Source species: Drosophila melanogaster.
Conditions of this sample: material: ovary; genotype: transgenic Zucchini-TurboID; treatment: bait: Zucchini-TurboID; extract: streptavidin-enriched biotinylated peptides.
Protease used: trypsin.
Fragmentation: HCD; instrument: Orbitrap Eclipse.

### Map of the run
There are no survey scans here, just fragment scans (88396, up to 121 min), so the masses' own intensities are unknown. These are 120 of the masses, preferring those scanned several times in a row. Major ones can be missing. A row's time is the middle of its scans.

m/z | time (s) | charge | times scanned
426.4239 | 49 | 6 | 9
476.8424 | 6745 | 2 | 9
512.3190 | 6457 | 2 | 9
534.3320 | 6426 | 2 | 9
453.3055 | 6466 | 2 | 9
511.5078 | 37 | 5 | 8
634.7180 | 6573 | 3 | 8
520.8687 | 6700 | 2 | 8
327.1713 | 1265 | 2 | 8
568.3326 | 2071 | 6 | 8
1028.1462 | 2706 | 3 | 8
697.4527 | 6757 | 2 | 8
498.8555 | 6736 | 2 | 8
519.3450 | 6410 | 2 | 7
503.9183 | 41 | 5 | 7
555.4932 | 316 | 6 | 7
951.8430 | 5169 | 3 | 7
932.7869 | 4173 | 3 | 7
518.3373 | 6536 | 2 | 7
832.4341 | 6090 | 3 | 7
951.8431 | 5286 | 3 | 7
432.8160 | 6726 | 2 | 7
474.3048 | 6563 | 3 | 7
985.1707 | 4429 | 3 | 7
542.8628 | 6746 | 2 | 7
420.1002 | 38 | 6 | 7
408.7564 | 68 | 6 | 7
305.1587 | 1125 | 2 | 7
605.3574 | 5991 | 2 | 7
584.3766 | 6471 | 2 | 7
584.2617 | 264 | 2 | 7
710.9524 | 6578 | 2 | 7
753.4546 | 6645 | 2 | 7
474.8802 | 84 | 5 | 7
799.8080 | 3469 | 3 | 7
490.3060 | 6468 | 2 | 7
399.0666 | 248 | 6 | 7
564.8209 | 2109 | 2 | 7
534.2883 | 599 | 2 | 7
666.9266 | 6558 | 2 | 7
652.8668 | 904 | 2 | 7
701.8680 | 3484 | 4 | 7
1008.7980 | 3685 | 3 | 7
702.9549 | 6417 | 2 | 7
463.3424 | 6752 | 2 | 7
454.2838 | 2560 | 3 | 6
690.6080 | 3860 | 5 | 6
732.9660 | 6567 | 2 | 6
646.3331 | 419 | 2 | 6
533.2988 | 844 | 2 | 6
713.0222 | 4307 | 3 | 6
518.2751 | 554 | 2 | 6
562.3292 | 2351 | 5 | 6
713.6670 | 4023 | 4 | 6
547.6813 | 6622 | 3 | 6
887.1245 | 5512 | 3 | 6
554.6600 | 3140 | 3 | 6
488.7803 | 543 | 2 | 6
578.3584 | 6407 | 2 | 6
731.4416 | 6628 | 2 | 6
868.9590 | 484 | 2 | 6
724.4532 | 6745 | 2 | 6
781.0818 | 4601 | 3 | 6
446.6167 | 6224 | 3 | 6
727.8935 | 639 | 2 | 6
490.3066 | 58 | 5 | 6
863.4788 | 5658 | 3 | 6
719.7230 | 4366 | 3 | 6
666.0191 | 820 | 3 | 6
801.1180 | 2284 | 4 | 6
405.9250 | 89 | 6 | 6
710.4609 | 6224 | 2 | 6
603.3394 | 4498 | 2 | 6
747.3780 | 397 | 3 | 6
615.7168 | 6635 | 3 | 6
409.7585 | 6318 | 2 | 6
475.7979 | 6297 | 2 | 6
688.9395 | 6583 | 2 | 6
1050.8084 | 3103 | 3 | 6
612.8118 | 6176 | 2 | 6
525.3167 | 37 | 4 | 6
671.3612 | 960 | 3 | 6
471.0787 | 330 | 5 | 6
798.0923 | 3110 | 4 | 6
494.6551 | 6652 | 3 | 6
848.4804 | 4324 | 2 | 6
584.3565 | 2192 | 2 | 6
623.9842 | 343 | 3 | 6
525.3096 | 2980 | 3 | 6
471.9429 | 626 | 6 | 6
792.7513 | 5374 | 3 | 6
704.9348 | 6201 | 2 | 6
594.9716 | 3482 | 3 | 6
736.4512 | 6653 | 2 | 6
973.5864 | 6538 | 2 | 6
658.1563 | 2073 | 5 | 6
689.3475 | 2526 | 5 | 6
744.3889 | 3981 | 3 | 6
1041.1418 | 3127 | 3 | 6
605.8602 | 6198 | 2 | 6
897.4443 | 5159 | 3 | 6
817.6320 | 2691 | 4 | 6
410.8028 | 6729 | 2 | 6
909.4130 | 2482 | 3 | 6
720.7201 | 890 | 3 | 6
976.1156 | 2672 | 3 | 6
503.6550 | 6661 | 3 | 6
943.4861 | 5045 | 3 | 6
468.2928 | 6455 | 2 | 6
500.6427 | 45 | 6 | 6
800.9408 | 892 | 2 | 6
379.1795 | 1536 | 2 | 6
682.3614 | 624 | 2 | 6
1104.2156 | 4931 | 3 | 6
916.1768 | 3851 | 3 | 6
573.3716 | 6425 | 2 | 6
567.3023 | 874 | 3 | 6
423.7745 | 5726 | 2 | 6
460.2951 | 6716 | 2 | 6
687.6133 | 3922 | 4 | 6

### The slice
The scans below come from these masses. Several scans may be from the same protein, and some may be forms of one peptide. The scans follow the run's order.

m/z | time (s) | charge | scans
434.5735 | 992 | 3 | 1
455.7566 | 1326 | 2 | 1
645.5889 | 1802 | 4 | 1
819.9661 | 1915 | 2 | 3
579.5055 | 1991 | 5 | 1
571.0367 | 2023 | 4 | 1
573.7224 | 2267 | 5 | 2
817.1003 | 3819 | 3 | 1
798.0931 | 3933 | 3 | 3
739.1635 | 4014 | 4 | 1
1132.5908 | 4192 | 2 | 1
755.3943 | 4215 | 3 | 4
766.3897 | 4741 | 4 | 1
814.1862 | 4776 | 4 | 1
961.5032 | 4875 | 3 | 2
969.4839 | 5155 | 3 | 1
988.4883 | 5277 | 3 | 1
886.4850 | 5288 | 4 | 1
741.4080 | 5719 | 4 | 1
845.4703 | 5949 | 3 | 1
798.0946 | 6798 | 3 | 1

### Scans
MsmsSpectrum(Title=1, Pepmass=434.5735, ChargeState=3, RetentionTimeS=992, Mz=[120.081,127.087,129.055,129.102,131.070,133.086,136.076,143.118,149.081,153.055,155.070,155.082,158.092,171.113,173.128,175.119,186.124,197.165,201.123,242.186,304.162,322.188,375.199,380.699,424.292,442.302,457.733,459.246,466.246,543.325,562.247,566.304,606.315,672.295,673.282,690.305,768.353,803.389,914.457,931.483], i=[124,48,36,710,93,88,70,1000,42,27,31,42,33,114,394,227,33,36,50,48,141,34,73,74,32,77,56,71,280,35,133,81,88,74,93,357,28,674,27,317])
Hits:
1. GISIKLQEEER (confidence 99%)
From: Small ribosomal subunit protein eS17 (RpS17, P17704)
Ion assignments: 143.118 a2; 158.092 y1-NH3; 171.113 b2; 173.128 IS-CO internal; 175.119 y1; 201.123 IS internal; 242.186 IK internal; 304.162 y2; 442.302 ISIK internal; 457.733 y7-NH3(2+); 466.246 y7(2+); 562.247 y4; 566.304 y9(2+); 672.295 y5-H2O; 673.282 y5-NH3; 690.305 y5; 803.389 y6; 914.457 y7-NH3; 931.483 y7

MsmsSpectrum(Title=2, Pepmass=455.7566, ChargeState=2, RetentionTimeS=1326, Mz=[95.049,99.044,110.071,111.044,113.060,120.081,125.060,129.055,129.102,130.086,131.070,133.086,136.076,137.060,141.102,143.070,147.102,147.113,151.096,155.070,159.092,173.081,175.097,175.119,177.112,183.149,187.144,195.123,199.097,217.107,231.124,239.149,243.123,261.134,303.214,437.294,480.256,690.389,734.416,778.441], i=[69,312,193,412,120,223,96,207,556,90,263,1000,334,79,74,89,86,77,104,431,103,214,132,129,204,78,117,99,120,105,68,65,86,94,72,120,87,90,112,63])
Hits: unassigned

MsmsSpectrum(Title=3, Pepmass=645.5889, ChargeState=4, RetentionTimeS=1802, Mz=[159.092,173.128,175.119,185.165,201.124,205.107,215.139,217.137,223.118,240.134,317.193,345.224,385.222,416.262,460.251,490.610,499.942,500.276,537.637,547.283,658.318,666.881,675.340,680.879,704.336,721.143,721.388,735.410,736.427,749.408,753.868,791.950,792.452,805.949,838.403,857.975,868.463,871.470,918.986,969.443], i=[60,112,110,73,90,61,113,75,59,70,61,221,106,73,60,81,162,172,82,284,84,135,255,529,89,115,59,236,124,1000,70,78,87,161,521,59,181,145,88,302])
Hits:
1. LVAQC(cam)RTRVLYHLMYQSDLGR (confidence 90%)
From: Ribosomal RNA processing protein 1 homolog (Nnp-1, Q9VJZ7)
Ion assignments: 175.119 y1; 185.165 a2; 345.224 y3; 460.251 y4; 499.942 b12(3+); 500.276 b12(3+) M+1; 537.637 b13(3+); 547.283 y5; 658.318 y6-NH3; 675.340 y6; 680.879 b11(2+); 749.408 b12(2+); 805.949 b13(2+); 838.403 y7; 871.470 b14(2+); 969.443 y8

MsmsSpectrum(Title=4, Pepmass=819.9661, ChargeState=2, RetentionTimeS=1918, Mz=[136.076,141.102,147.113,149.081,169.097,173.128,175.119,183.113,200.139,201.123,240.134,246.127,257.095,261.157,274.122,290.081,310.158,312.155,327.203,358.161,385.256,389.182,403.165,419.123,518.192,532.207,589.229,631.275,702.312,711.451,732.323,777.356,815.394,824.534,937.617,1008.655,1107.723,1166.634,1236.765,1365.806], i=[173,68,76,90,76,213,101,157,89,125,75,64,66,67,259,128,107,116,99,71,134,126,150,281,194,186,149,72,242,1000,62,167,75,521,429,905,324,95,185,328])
Hits:
1. IC(cam)EEVAIIPTKPLR (confidence 99%)
From: Small ribosomal subunit protein eS17 (RpS17, P17704)
Ion assignments: 175.119 y1; 246.127 a2; 274.122 b2; 290.081 C(cam)E internal; 327.203 PTK internal; 358.161 EEV internal; 385.256 y3; 403.165 b3; 419.123 C(cam)EE internal; 518.192 C(cam)EEV internal; 532.207 b4; 631.275 b5; 702.312 b6; 711.451 y6; 815.394 b7; 824.534 y7; 937.617 y8; 1008.655 y9; 1107.723 y10; 1236.765 y11; 1365.806 y12

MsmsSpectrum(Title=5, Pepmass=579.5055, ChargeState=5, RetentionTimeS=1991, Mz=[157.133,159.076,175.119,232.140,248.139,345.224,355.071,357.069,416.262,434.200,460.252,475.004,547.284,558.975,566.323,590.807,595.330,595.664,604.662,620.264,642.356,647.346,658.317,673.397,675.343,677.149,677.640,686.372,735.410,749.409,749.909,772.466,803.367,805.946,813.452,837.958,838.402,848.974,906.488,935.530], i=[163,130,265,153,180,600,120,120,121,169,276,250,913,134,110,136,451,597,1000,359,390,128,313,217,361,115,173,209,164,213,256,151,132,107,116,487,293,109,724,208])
Against scan 3, this peptide measures about 314.16 Da heavier. Recurring here: that scan's y1, y3, y4, y5, y6 and y7. Moved by the same mass, divided by the ion's charge: that scan's b11(2+) to 837.958 (b14(2+) here), b12(2+) to 906.488 (b15(2+) here), b12(3+) to 604.662 (b15(3+) here), b13(3+) to 642.356 (b16(3+) here).
Hits:
1. DAKLVAQC(cam)RTRVLYHLMYQSDLGR (confidence 90%)
From: Ribosomal RNA processing protein 1 homolog (Nnp-1, Q9VJZ7)
Ion assignments: 159.076 a2; 175.119 y1; 232.140 y2; 345.224 y3; 460.252 y4; 547.284 y5; 558.975 b14(3+); 604.662 b15(3+); 642.356 b16(3+); 658.317 y6-NH3; 675.343 y6; 837.958 b14(2+); 838.402 y7; 906.488 b15(2+)

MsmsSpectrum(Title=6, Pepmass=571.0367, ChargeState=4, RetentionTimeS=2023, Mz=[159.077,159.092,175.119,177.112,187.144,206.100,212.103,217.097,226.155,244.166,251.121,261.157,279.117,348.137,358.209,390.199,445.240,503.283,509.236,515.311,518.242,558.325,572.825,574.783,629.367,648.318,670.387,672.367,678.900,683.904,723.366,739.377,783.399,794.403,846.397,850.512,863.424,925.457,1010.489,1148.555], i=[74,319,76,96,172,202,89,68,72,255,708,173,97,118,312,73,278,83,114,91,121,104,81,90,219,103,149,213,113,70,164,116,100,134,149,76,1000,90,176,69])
Hits:
1. FNGGGHINHTIFWQNLSPNK (confidence 90%)
From: Superoxide dismutase [Mn], mitochondrial (Sod2, Q00637)
Ion assignments: 159.092 immonium W; 261.157 y2; 358.209 y3; 445.240 y4; 509.236 b10-H2O(2+); 518.242 b10(2+); 558.325 y5; 574.783 b11(2+); 648.318 b12(2+); 672.367 y6; 783.399 y7-NH3; 1148.555 b11

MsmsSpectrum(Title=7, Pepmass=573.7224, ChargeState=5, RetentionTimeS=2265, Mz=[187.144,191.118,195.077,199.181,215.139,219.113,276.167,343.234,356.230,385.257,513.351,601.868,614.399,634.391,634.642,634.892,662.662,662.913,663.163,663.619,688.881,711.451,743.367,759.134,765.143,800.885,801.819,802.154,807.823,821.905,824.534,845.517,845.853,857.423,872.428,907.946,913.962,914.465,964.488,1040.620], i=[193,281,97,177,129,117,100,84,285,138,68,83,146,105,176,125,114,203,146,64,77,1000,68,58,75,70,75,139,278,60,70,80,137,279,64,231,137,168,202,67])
Against scan 4, this peptide measures about 1225.66 Da heavier. Shared peaks include that scan's y3, y6 and y7.
Hits:
1. LTLDFHTNKRIC(cam)EEVAIIPTKPLR (confidence 90%)
From: Small ribosomal subunit protein eS17 (RpS17, P17704)
Ion assignments: 187.144 a2; 215.139 b2; 356.230 y6(2+); 385.257 y3; 513.351 y4; 614.399 y5; 711.451 y6; 824.534 y7; 964.488 b16(2+)

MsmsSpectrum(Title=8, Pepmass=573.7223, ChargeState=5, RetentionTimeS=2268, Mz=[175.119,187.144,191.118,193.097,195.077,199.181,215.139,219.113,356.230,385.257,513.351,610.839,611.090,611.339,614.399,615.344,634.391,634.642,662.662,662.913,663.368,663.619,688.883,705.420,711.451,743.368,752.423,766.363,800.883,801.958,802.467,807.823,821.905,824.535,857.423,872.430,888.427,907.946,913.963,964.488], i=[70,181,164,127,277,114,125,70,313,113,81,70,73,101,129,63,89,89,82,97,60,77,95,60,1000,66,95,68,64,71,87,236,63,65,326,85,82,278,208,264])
The same precursor as scan 7 and at about the same time. Shared peaks include scan 7's b2, b16(2+), y3, y4, y5, y6, y6(2+) and y7.
Hits:
1. LTLDFHTNKRIC(cam)EEVAIIPTKPLR (confidence 90%)
From: Small ribosomal subunit protein eS17 (RpS17, P17704)
Ion assignments: 175.119 y1; 187.144 a2; 215.139 b2; 356.230 y6(2+); 385.257 y3; 513.351 y4; 614.399 y5; 711.451 y6; 824.535 y7; 964.488 b16(2+)

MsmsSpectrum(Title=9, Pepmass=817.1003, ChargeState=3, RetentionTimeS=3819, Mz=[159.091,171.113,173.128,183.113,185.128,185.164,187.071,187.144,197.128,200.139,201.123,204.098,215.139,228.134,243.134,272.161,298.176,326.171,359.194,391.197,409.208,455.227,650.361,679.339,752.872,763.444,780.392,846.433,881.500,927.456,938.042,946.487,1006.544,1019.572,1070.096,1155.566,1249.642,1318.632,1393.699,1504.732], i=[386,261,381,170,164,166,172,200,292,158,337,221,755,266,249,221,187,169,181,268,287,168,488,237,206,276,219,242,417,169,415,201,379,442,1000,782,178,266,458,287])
Hits:
1. ELTTLTVAVQGSGWGWLGFNK(cam)K (confidence 35%)
From: Superoxide dismutase [Mn], mitochondrial (Sod2, Q00637), if the peptide is right
Ion assignments: 159.091 immonium W; 215.139 a2; 243.134 b2; 272.161 TVA internal; 326.171 b3-H2O; 650.361 y5; 752.872 y13-NH3(2+); 763.444 y6; 846.433 y15(2+); 946.487 y17(2+); 1006.544 y8; 1249.642 y10; 1393.699 y12; 1504.732 y13-NH3

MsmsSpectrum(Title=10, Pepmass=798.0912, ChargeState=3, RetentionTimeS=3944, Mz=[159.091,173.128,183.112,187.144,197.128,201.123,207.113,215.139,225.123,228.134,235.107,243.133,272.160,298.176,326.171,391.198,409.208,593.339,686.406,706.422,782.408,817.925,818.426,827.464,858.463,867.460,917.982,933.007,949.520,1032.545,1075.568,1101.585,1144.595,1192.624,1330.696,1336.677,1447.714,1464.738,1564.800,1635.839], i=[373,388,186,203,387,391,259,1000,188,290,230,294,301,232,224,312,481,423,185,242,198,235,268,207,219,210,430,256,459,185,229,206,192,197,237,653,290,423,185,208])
Hits:
1. ELTTLTVAVQGSGWGWLGFNKK (confidence 99%)
From: Superoxide dismutase [Mn], mitochondrial (Sod2, Q00637)
Ion assignments: 159.091 immonium W; 173.128 TV-CO internal; 183.112 TV-H2O internal; 201.123 TV internal; 215.139 a2; 225.123 b2-H2O; 228.134 VQ internal; 243.133 b2; 272.160 TVA internal; 326.171 b3-H2O; 593.339 y5; 706.422 y6; 782.408 y14(2+); 817.925 y15(2+); 818.426 y15(2+) M+1; 867.460 y16(2+); 917.982 y17(2+); 949.520 y8; 1075.568 y20(2+); 1192.624 y10; 1336.677 y12; 1447.714 y13-NH3; 1464.738 y13

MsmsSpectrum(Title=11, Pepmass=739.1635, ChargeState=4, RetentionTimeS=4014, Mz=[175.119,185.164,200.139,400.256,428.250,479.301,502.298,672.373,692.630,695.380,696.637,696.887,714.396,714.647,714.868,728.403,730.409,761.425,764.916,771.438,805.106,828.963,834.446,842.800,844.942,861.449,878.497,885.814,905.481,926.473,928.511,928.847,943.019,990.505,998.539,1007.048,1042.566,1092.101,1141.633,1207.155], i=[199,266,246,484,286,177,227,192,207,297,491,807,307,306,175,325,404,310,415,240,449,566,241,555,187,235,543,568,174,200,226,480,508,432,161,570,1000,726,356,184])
Hits:
1. VAKELMVVAQEVKIIRALAC(cam)NDVVER (confidence 99%)
From: Ribosomal RNA processing protein 1 homolog (Nnp-1, Q9VJZ7)
Ion assignments: 175.119 y1; 200.139 AK internal; 400.256 a4; 428.250 b4; 502.298 y4; 672.373 b6; 695.380 y18(3+); 696.637 y24(4+); 696.887 y24(4+) M+1; 714.396 y25(4+); 714.647 y25(4+) M+1; 728.403 y19(3+); 761.425 y20(3+); 764.916 y13(2+); 771.438 b7; 805.106 y21(3+); 828.963 y14(2+); 842.800 y22(3+); 878.497 y15(2+); 885.814 y23(3+); 928.511 y24(3+); 928.847 y24(3+) M+1; 943.019 y16(2+); 998.539 y17-NH3(2+); 1007.048 y17(2+); 1042.566 y18(2+); 1092.101 y19(2+); 1141.633 y20(2+); 1207.155 y21(2+)

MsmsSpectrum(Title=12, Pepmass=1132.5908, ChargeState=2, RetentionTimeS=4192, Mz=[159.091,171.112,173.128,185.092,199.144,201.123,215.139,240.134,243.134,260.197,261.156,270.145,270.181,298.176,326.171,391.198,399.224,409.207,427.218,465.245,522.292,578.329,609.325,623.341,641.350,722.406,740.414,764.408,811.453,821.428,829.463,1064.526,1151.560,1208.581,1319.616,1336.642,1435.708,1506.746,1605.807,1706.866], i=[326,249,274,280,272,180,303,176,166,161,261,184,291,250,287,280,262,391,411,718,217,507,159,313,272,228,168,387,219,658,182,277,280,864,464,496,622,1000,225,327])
Relative to scan 10, this peptide measures about 128.08 Da lighter. Recurring here: scan 10's b2. Moved by the same mass: scan 10's y5 to 465.245 (y4 here), y6 to 578.329 (y5 here), y8 to 821.428 (y7 here), y10 to 1064.526 (y9 here), y12 to 1208.581 (y11 here).
Hits:
1. ELTTLTVAVQGSGWGWLGFNK (confidence 99%)
From: Superoxide dismutase [Mn], mitochondrial (Sod2, Q00637)
Ion assignments: 159.091 immonium W; 171.112 VA internal; 173.128 TV-CO internal; 201.123 TV internal; 215.139 a2; 243.134 b2; 261.156 y2; 270.181 VAV internal; 326.171 b3-H2O; 391.198 y3-NH3; 427.218 b4-H2O; 465.245 y4; 578.329 y5; 641.350 b6-H2O; 740.414 b7-H2O; 764.408 y6; 811.453 b8-H2O; 821.428 y7; 829.463 b8; 1064.526 y9; 1151.560 y10; 1208.581 y11; 1319.616 y12-NH3; 1336.642 y12; 1435.708 y13; 1506.746 y14; 1605.807 y15; 1706.866 y16

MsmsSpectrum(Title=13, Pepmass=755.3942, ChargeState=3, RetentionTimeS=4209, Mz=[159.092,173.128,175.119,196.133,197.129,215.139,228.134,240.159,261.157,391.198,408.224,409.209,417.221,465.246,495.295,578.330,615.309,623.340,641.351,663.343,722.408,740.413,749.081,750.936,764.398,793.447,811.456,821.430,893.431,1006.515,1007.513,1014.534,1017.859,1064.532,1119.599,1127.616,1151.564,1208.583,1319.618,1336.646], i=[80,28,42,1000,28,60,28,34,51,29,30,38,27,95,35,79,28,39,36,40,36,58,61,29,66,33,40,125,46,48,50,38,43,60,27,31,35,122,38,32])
The same neutral mass as scan 12, in a different charge state and at about the same time. The peaks in common include scan 12's y2, y4, y5, y7, y9, y10, y11 and y12.
Hits:
1. ELTTLTVAVQGSGWGWLGFNK (confidence 99%)
From: Superoxide dismutase [Mn], mitochondrial (Sod2, Q00637)
Ion assignments: 159.092 immonium W; 215.139 a2; 261.157 y2; 391.198 y3-NH3; 408.224 y3; 465.246 y4; 578.330 y5; 641.351 b6-H2O; 740.413 b7-H2O; 811.456 b8-H2O; 821.430 y7; 1007.513 y8; 1064.532 y9; 1151.564 y10; 1208.583 y11; 1319.618 y12-NH3; 1336.646 y12

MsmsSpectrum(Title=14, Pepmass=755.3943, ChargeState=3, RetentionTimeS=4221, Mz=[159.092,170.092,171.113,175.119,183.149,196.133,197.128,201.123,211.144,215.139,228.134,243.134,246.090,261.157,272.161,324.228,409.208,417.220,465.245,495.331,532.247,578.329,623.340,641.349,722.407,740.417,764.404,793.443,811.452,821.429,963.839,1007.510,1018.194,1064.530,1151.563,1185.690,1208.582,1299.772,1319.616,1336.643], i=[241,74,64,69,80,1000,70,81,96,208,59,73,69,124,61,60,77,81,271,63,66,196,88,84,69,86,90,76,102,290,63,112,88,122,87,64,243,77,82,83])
Same precursor as scan 13 and at about the same time. Shared peaks include that scan's y4, y5, y7, y8, y9, y10, y11 and y12.
Hits:
1. ELTTLTVAVQGSGWGWLGFNK (confidence 99%)
From: Superoxide dismutase [Mn], mitochondrial (Sod2, Q00637)
Ion assignments: 159.092 immonium W; 171.113 VA internal; 201.123 TV internal; 215.139 a2; 228.134 VQ internal; 243.134 b2; 261.157 y2; 272.161 TVA internal; 465.245 y4; 578.329 y5; 641.349 b6-H2O; 740.417 b7-H2O; 764.404 y6; 811.452 b8-H2O; 821.429 y7; 1007.510 y8; 1064.530 y9; 1151.563 y10; 1208.582 y11; 1319.616 y12-NH3; 1336.643 y12

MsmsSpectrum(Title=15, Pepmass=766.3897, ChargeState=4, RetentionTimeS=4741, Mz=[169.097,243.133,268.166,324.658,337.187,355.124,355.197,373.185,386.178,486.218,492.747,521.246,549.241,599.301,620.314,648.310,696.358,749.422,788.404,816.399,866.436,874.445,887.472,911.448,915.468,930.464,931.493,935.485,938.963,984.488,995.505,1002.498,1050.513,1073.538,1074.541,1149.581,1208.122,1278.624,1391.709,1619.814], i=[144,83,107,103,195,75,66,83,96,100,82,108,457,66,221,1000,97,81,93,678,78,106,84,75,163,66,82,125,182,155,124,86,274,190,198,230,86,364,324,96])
Hits:
1. RDNYVPAVSALEQDIIEVDADTKEMLK (confidence 99%)
From: Small ribosomal subunit protein eS17 (RpS17, P17704)
Ion assignments: 169.097 PA internal; 243.133 LE internal; 268.166 VPA internal; 324.658 b5(2+); 355.197 PAVS internal; 373.185 b6(2+); 386.178 b3; 486.218 LEQD internal; 492.747 b9-H2O(2+); 521.246 a4; 549.241 b4; 620.314 a5; 648.310 b5; 696.358 y12(2+); 749.422 y6; 788.404 a7; 816.399 b7; 874.445 y15(2+); 887.472 a8; 915.468 b8; 935.485 y8; 938.963 y16(2+); 984.488 b9-H2O; 995.505 y17(2+); 1002.498 b9; 1050.513 y9; 1073.538 b10; 1074.541 y19(2+); 1149.581 y10; 1208.122 y22(2+); 1278.624 y11; 1391.709 y12; 1619.814 y14

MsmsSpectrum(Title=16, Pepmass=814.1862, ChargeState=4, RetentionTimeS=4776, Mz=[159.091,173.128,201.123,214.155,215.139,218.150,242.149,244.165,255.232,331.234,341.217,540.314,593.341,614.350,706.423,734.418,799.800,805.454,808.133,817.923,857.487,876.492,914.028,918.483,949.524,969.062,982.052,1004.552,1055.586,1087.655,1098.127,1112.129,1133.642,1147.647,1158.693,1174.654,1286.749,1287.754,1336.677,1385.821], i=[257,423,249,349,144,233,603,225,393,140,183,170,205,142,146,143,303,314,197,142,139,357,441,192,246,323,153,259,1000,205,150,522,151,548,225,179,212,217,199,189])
Relative to scan 10, this peptide measures about 861.46 Da heavier. Recurring here: scan 10's y5, y6, y8, y12 and y15(2+).
Hits:
1. SLEEFKKELTTLTVAVQGSGWGWLGFNKK (confidence 60%)
From: Superoxide dismutase [Mn], mitochondrial (Sod2, Q00637), if the peptide is right
Ion assignments: 159.091 immonium W; 173.128 a2; 201.123 b2; 593.341 y5; 706.423 y6; 817.923 y15(2+); 949.524 y8; 1336.677 y12
Probable co-eluting peptide: ENQKPLLGIC(cam)LGLQAAVIEFAR/3 at m/z 814.12, with 734.418 y6; 805.454 y7; 876.492 y8; 1004.552 y9; 1174.654 y11

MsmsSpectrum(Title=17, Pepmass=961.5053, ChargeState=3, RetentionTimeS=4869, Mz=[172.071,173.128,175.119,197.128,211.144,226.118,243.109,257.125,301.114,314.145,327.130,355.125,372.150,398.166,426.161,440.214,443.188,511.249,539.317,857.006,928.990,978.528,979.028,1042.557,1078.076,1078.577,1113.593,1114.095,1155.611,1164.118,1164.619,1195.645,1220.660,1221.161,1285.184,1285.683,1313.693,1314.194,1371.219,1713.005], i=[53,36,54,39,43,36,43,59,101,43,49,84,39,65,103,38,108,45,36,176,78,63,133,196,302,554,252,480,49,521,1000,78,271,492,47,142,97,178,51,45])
Hits:
1. AANGEITAAQVNMFLRPFVTYIATQR (confidence 90%)
From: Ribosomal RNA processing protein 1 homolog (Nnp-1, Q9VJZ7)
Ion assignments: 175.119 y1; 243.109 ANG internal; 257.125 b3; 301.114 NGE internal; 314.145 b4; 372.150 ANGE internal; 426.161 b5-NH3; 443.188 b5; 928.990 y15(2+); 978.528 y16(2+); 979.028 y16(2+) M+1; 1042.557 y17(2+); 1078.076 y18(2+); 1078.577 y18(2+) M+1; 1113.593 y19(2+); 1114.095 y19(2+) M+1; 1155.611 y20-NH3(2+); 1164.118 y20(2+); 1164.619 y20(2+) M+1; 1195.645 y10; 1220.660 y21(2+); 1221.161 y21(2+) M+1; 1285.184 y22(2+); 1313.693 y23(2+); 1314.194 y23(2+) M+1

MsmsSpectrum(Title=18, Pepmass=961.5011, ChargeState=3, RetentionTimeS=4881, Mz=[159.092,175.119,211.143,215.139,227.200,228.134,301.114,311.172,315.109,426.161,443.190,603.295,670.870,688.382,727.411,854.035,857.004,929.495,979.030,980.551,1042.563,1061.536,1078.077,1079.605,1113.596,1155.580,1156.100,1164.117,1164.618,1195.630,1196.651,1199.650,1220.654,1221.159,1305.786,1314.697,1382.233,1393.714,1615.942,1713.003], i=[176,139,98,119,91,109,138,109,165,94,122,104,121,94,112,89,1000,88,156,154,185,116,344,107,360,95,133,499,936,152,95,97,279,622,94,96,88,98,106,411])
Same precursor as scan 17 and at about the same time. Recurring here: that scan's b5, y1, y10, y17(2+), y18(2+), y19(2+), y20(2+) and y21(2+).
Hits:
1. AANGEITAAQVNMFLRPFVTYIATQR (confidence 90%)
From: Ribosomal RNA processing protein 1 homolog (Nnp-1, Q9VJZ7)
Ion assignments: 175.119 y1; 301.114 NGE internal; 426.161 b5-NH3; 443.190 b5; 1042.563 y17(2+); 1078.077 y18(2+); 1113.596 y19(2+); 1164.117 y20(2+); 1164.618 y20(2+) M+1; 1195.630 y10; 1220.654 y21(2+); 1221.159 y21(2+) M+1

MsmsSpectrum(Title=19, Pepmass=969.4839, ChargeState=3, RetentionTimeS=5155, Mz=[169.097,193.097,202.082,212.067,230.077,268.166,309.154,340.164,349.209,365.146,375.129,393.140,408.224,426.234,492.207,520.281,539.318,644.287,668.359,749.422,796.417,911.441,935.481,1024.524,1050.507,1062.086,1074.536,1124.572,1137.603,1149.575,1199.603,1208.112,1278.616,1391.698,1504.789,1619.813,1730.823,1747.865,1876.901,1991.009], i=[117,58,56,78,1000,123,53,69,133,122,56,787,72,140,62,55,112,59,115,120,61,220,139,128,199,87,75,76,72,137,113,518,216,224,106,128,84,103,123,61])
Against scan 15, the neutral mass is about 156.10 Da lighter. The peaks in common include that scan's y8, y9, y10, y11, y12, y14, y19(2+) and y22(2+). Moved by the same mass: that scan's b3 to 230.077 (b2 here), b4 to 393.140 (b3 here), b5 to 492.207 (b4 here).
Hits:
1. DNYVPAVSALEQDIIEVDADTKEMLK (confidence 99%)
From: Small ribosomal subunit protein eS17 (RpS17, P17704)
Ion assignments: 169.097 PA internal; 202.082 a2; 212.067 b2-H2O; 230.077 b2; 268.166 VPA internal; 365.146 a3; 375.129 b3-H2O; 393.140 b3; 426.234 PAVSA internal; 492.207 b4; 520.281 y4; 539.318 PAVSAL internal; 749.422 y6; 935.481 y8; 1050.507 y9; 1074.536 y19(2+); 1149.575 y10; 1199.603 y22-NH3(2+); 1208.112 y22(2+); 1278.616 y11; 1391.698 y12; 1504.789 y13; 1619.813 y14; 1730.823 y15-NH3; 1747.865 y15; 1876.901 y16

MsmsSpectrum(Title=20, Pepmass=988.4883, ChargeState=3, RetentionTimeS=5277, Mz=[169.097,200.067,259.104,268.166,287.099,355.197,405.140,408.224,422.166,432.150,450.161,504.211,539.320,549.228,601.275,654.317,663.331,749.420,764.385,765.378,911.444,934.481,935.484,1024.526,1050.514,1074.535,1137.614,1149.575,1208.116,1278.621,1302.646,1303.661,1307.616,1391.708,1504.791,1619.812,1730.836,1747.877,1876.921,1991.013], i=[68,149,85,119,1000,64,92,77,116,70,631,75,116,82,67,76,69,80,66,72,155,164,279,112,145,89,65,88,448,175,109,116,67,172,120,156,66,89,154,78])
Compared with scan 19, the neutral mass is about 57.01 Da heavier. The peaks in common include that scan's y11, y12, y13, y14, y15, y16, y19(2+) and y22(2+). Shifted by that mass: that scan's b2 to 287.099, b3 to 450.161, b4 to 549.228.
Hits:
1. (cam)-DNYVPAVSALEQDIIEVDADTKEMLK (confidence 70%)
From: Small ribosomal subunit protein eS17 (RpS17, P17704), if the peptide is right
Ion assignments: 169.097 PA internal; 259.104 a2; 268.166 VPA internal; 287.099 b2; 355.197 PAVS internal; 422.166 a3; 432.150 b3-H2O; 450.161 b3; 539.320 PAVSAL internal; 549.228 b4; 749.420 y6; 935.484 y8; 1050.514 y9; 1074.535 y19(2+); 1149.575 y10; 1208.116 y22(2+); 1278.621 y11; 1391.708 y12; 1504.791 y13; 1619.812 y14; 1730.836 y15-NH3; 1747.877 y15; 1876.921 y16

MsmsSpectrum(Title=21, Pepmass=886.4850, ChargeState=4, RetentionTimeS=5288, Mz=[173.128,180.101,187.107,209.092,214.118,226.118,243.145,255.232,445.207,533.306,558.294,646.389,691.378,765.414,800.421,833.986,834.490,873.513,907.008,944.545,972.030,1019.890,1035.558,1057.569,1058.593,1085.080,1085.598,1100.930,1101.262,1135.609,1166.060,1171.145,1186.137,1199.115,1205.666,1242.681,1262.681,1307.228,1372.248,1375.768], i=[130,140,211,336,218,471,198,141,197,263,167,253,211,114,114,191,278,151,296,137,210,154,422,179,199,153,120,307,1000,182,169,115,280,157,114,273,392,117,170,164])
Hits:
1. NKPFAEIMKLTTVQEGIIVRC(cam)IQQLNETLR (confidence 90%)
From: LD23303p (tst, Q9VCH8)
Ion assignments: 226.118 b2-NH3; 243.145 b2; 445.207 PFAE internal; 558.294 PFAEI internal; 765.414 y12(2+); 800.421 b7; 907.008 y15(2+); 1035.558 y17(2+); 1085.080 y18(2+); 1100.930 y28(3+); 1101.262 y28(3+) M+1; 1135.609 y19(2+); 1186.137 y20(2+); 1242.681 y21(2+); 1262.681 b22-H2O(2+); 1372.248 y23(2+)

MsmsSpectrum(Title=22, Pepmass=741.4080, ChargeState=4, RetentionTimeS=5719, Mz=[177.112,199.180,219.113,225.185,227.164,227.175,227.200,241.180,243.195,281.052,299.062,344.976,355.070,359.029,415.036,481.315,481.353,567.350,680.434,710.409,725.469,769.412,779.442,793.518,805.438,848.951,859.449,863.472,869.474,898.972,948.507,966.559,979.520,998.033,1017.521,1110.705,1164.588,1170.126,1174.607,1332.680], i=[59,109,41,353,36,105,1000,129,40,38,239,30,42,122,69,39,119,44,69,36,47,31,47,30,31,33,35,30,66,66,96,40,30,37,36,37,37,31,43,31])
Hits:
1. IIMPGLTELVVTSAQQVTDHLIRGSAGR (confidence 60%)
From: EG:BACR25B3.9 protein (Klp3A, Q9XZ29), if the peptide is right
Ion assignments: 199.180 a2; 227.175 b2; 769.412 y14(2+); 898.972 y17(2+); 948.507 y18(2+); 966.559 y9; 998.033 y19(2+)

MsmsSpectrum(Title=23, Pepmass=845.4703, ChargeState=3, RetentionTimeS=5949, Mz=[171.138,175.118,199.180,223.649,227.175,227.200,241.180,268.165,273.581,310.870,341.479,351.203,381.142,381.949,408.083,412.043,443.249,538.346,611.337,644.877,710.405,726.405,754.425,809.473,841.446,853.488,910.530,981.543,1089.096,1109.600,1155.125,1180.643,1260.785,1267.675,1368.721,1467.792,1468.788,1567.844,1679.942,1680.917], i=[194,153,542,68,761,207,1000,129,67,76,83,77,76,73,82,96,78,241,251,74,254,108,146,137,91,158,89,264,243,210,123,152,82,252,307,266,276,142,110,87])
Hits:
1. IIMPGLTELVVTSAQQVTDHLIR (confidence 99%)
From: EG:BACR25B3.9 protein (Klp3A, Q9XZ29)
Ion assignments: 175.118 y1; 199.180 a2; 227.175 b2; 268.165 PGL internal; 443.249 TELV internal; 538.346 y4; 611.337 PGLTEL internal; 726.405 y20(3+); 754.425 y6; 853.488 y7; 981.543 y8; 1089.096 y20(2+); 1109.600 y9; 1180.643 y10; 1267.675 y11; 1368.721 y12; 1467.792 y13; 1468.788 y13 M+1; 1679.942 y15

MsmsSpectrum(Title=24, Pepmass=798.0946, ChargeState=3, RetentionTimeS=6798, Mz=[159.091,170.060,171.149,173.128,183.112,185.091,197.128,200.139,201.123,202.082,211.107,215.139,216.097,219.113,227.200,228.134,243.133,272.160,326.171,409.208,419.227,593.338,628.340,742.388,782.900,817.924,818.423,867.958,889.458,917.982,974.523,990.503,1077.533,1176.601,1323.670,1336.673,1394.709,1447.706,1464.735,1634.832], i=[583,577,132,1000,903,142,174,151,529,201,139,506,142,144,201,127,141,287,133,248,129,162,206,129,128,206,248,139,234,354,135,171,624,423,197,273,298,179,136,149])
Same precursor as scan 10, but 48 min later. The peaks in common include scan 10's b2, y5, y12, y13, y15(2+) and y17(2+).
Hits:
1. ELTTLTVAVQGSGWGWLGFNKK (confidence 90%)
From: Superoxide dismutase [Mn], mitochondrial (Sod2, Q00637)
Ion assignments: 159.091 immonium W; 202.082 GSG internal; 215.139 a2; 243.133 b2; 272.160 TVA internal; 326.171 b3-H2O; 593.338 y5; 817.924 y15(2+); 818.423 y15(2+) M+1; 917.982 y17(2+); 974.523 y18(2+); 1336.673 y12; 1447.706 y13-NH3; 1464.735 y13; 1634.832 y15

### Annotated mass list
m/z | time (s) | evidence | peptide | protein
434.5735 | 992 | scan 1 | GISIKLQEEER | RpS17
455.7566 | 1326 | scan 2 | unassigned | -
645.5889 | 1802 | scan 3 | LVAQC(cam)RTRVLYHLMYQSDLGR | Nnp-1
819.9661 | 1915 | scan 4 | IC(cam)EEVAIIPTKPLR | RpS17
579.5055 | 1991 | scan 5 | DAKLVAQC(cam)RTRVLYHLMYQSDLGR | Nnp-1
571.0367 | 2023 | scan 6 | FNGGGHINHTIFWQNLSPNK | Sod2
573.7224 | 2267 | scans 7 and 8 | LTLDFHTNKRIC(cam)EEVAIIPTKPLR | RpS17
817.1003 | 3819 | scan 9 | ELTTLTVAVQGSGWGWLGFNK(cam)K (only a guess) | Sod2, if the peptide is right
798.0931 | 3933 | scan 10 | ELTTLTVAVQGSGWGWLGFNKK | Sod2
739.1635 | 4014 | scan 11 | VAKELMVVAQEVKIIRALAC(cam)NDVVER | Nnp-1
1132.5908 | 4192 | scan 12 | ELTTLTVAVQGSGWGWLGFNK | Sod2
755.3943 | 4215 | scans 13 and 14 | ELTTLTVAVQGSGWGWLGFNK | Sod2
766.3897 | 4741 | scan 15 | RDNYVPAVSALEQDIIEVDADTKEMLK | RpS17
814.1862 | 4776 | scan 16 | SLEEFKKELTTLTVAVQGSGWGWLGFNKK (uncertain) | Sod2, if the peptide is right
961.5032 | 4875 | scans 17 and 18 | AANGEITAAQVNMFLRPFVTYIATQR | Nnp-1
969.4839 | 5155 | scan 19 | DNYVPAVSALEQDIIEVDADTKEMLK | RpS17
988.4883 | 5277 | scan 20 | (cam)-DNYVPAVSALEQDIIEVDADTKEMLK (uncertain) | RpS17, if the peptide is right
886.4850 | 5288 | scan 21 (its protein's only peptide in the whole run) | NKPFAEIMKLTTVQEGIIVRC(cam)IQQLNETLR | tst (rests on one peptide)
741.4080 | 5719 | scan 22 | IIMPGLTELVVTSAQQVTDHLIRGSAGR (uncertain) | Klp3A, if the peptide is right
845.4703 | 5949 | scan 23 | IIMPGLTELVVTSAQQVTDHLIR | Klp3A
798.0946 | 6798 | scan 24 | ELTTLTVAVQGSGWGWLGFNKK | Sod2

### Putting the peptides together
- Scans 1, 4, 7, 8, 15 and 19: 5 peptides of Small ribosomal subunit protein eS17 (RpS17, P17704). These scans cover residues 24-47, 68-78 and 81-107 of its 131 residues. Scan 20 may belong here too.
- Scans 3, 5, 11, 17 and 18: 4 peptides of Ribosomal RNA processing protein 1 homolog (Nnp-1, Q9VJZ7). These scans cover residues 30-55 and 209-258 of its 687 residues.
- Scans 6, 10, 12, 13, 14 and 24: 3 peptides of Superoxide dismutase [Mn], mitochondrial (Sod2, Q00637). These scans cover residues 83-102 and 126-147 of its 217 residues. Scans 9 and 16 may belong here too.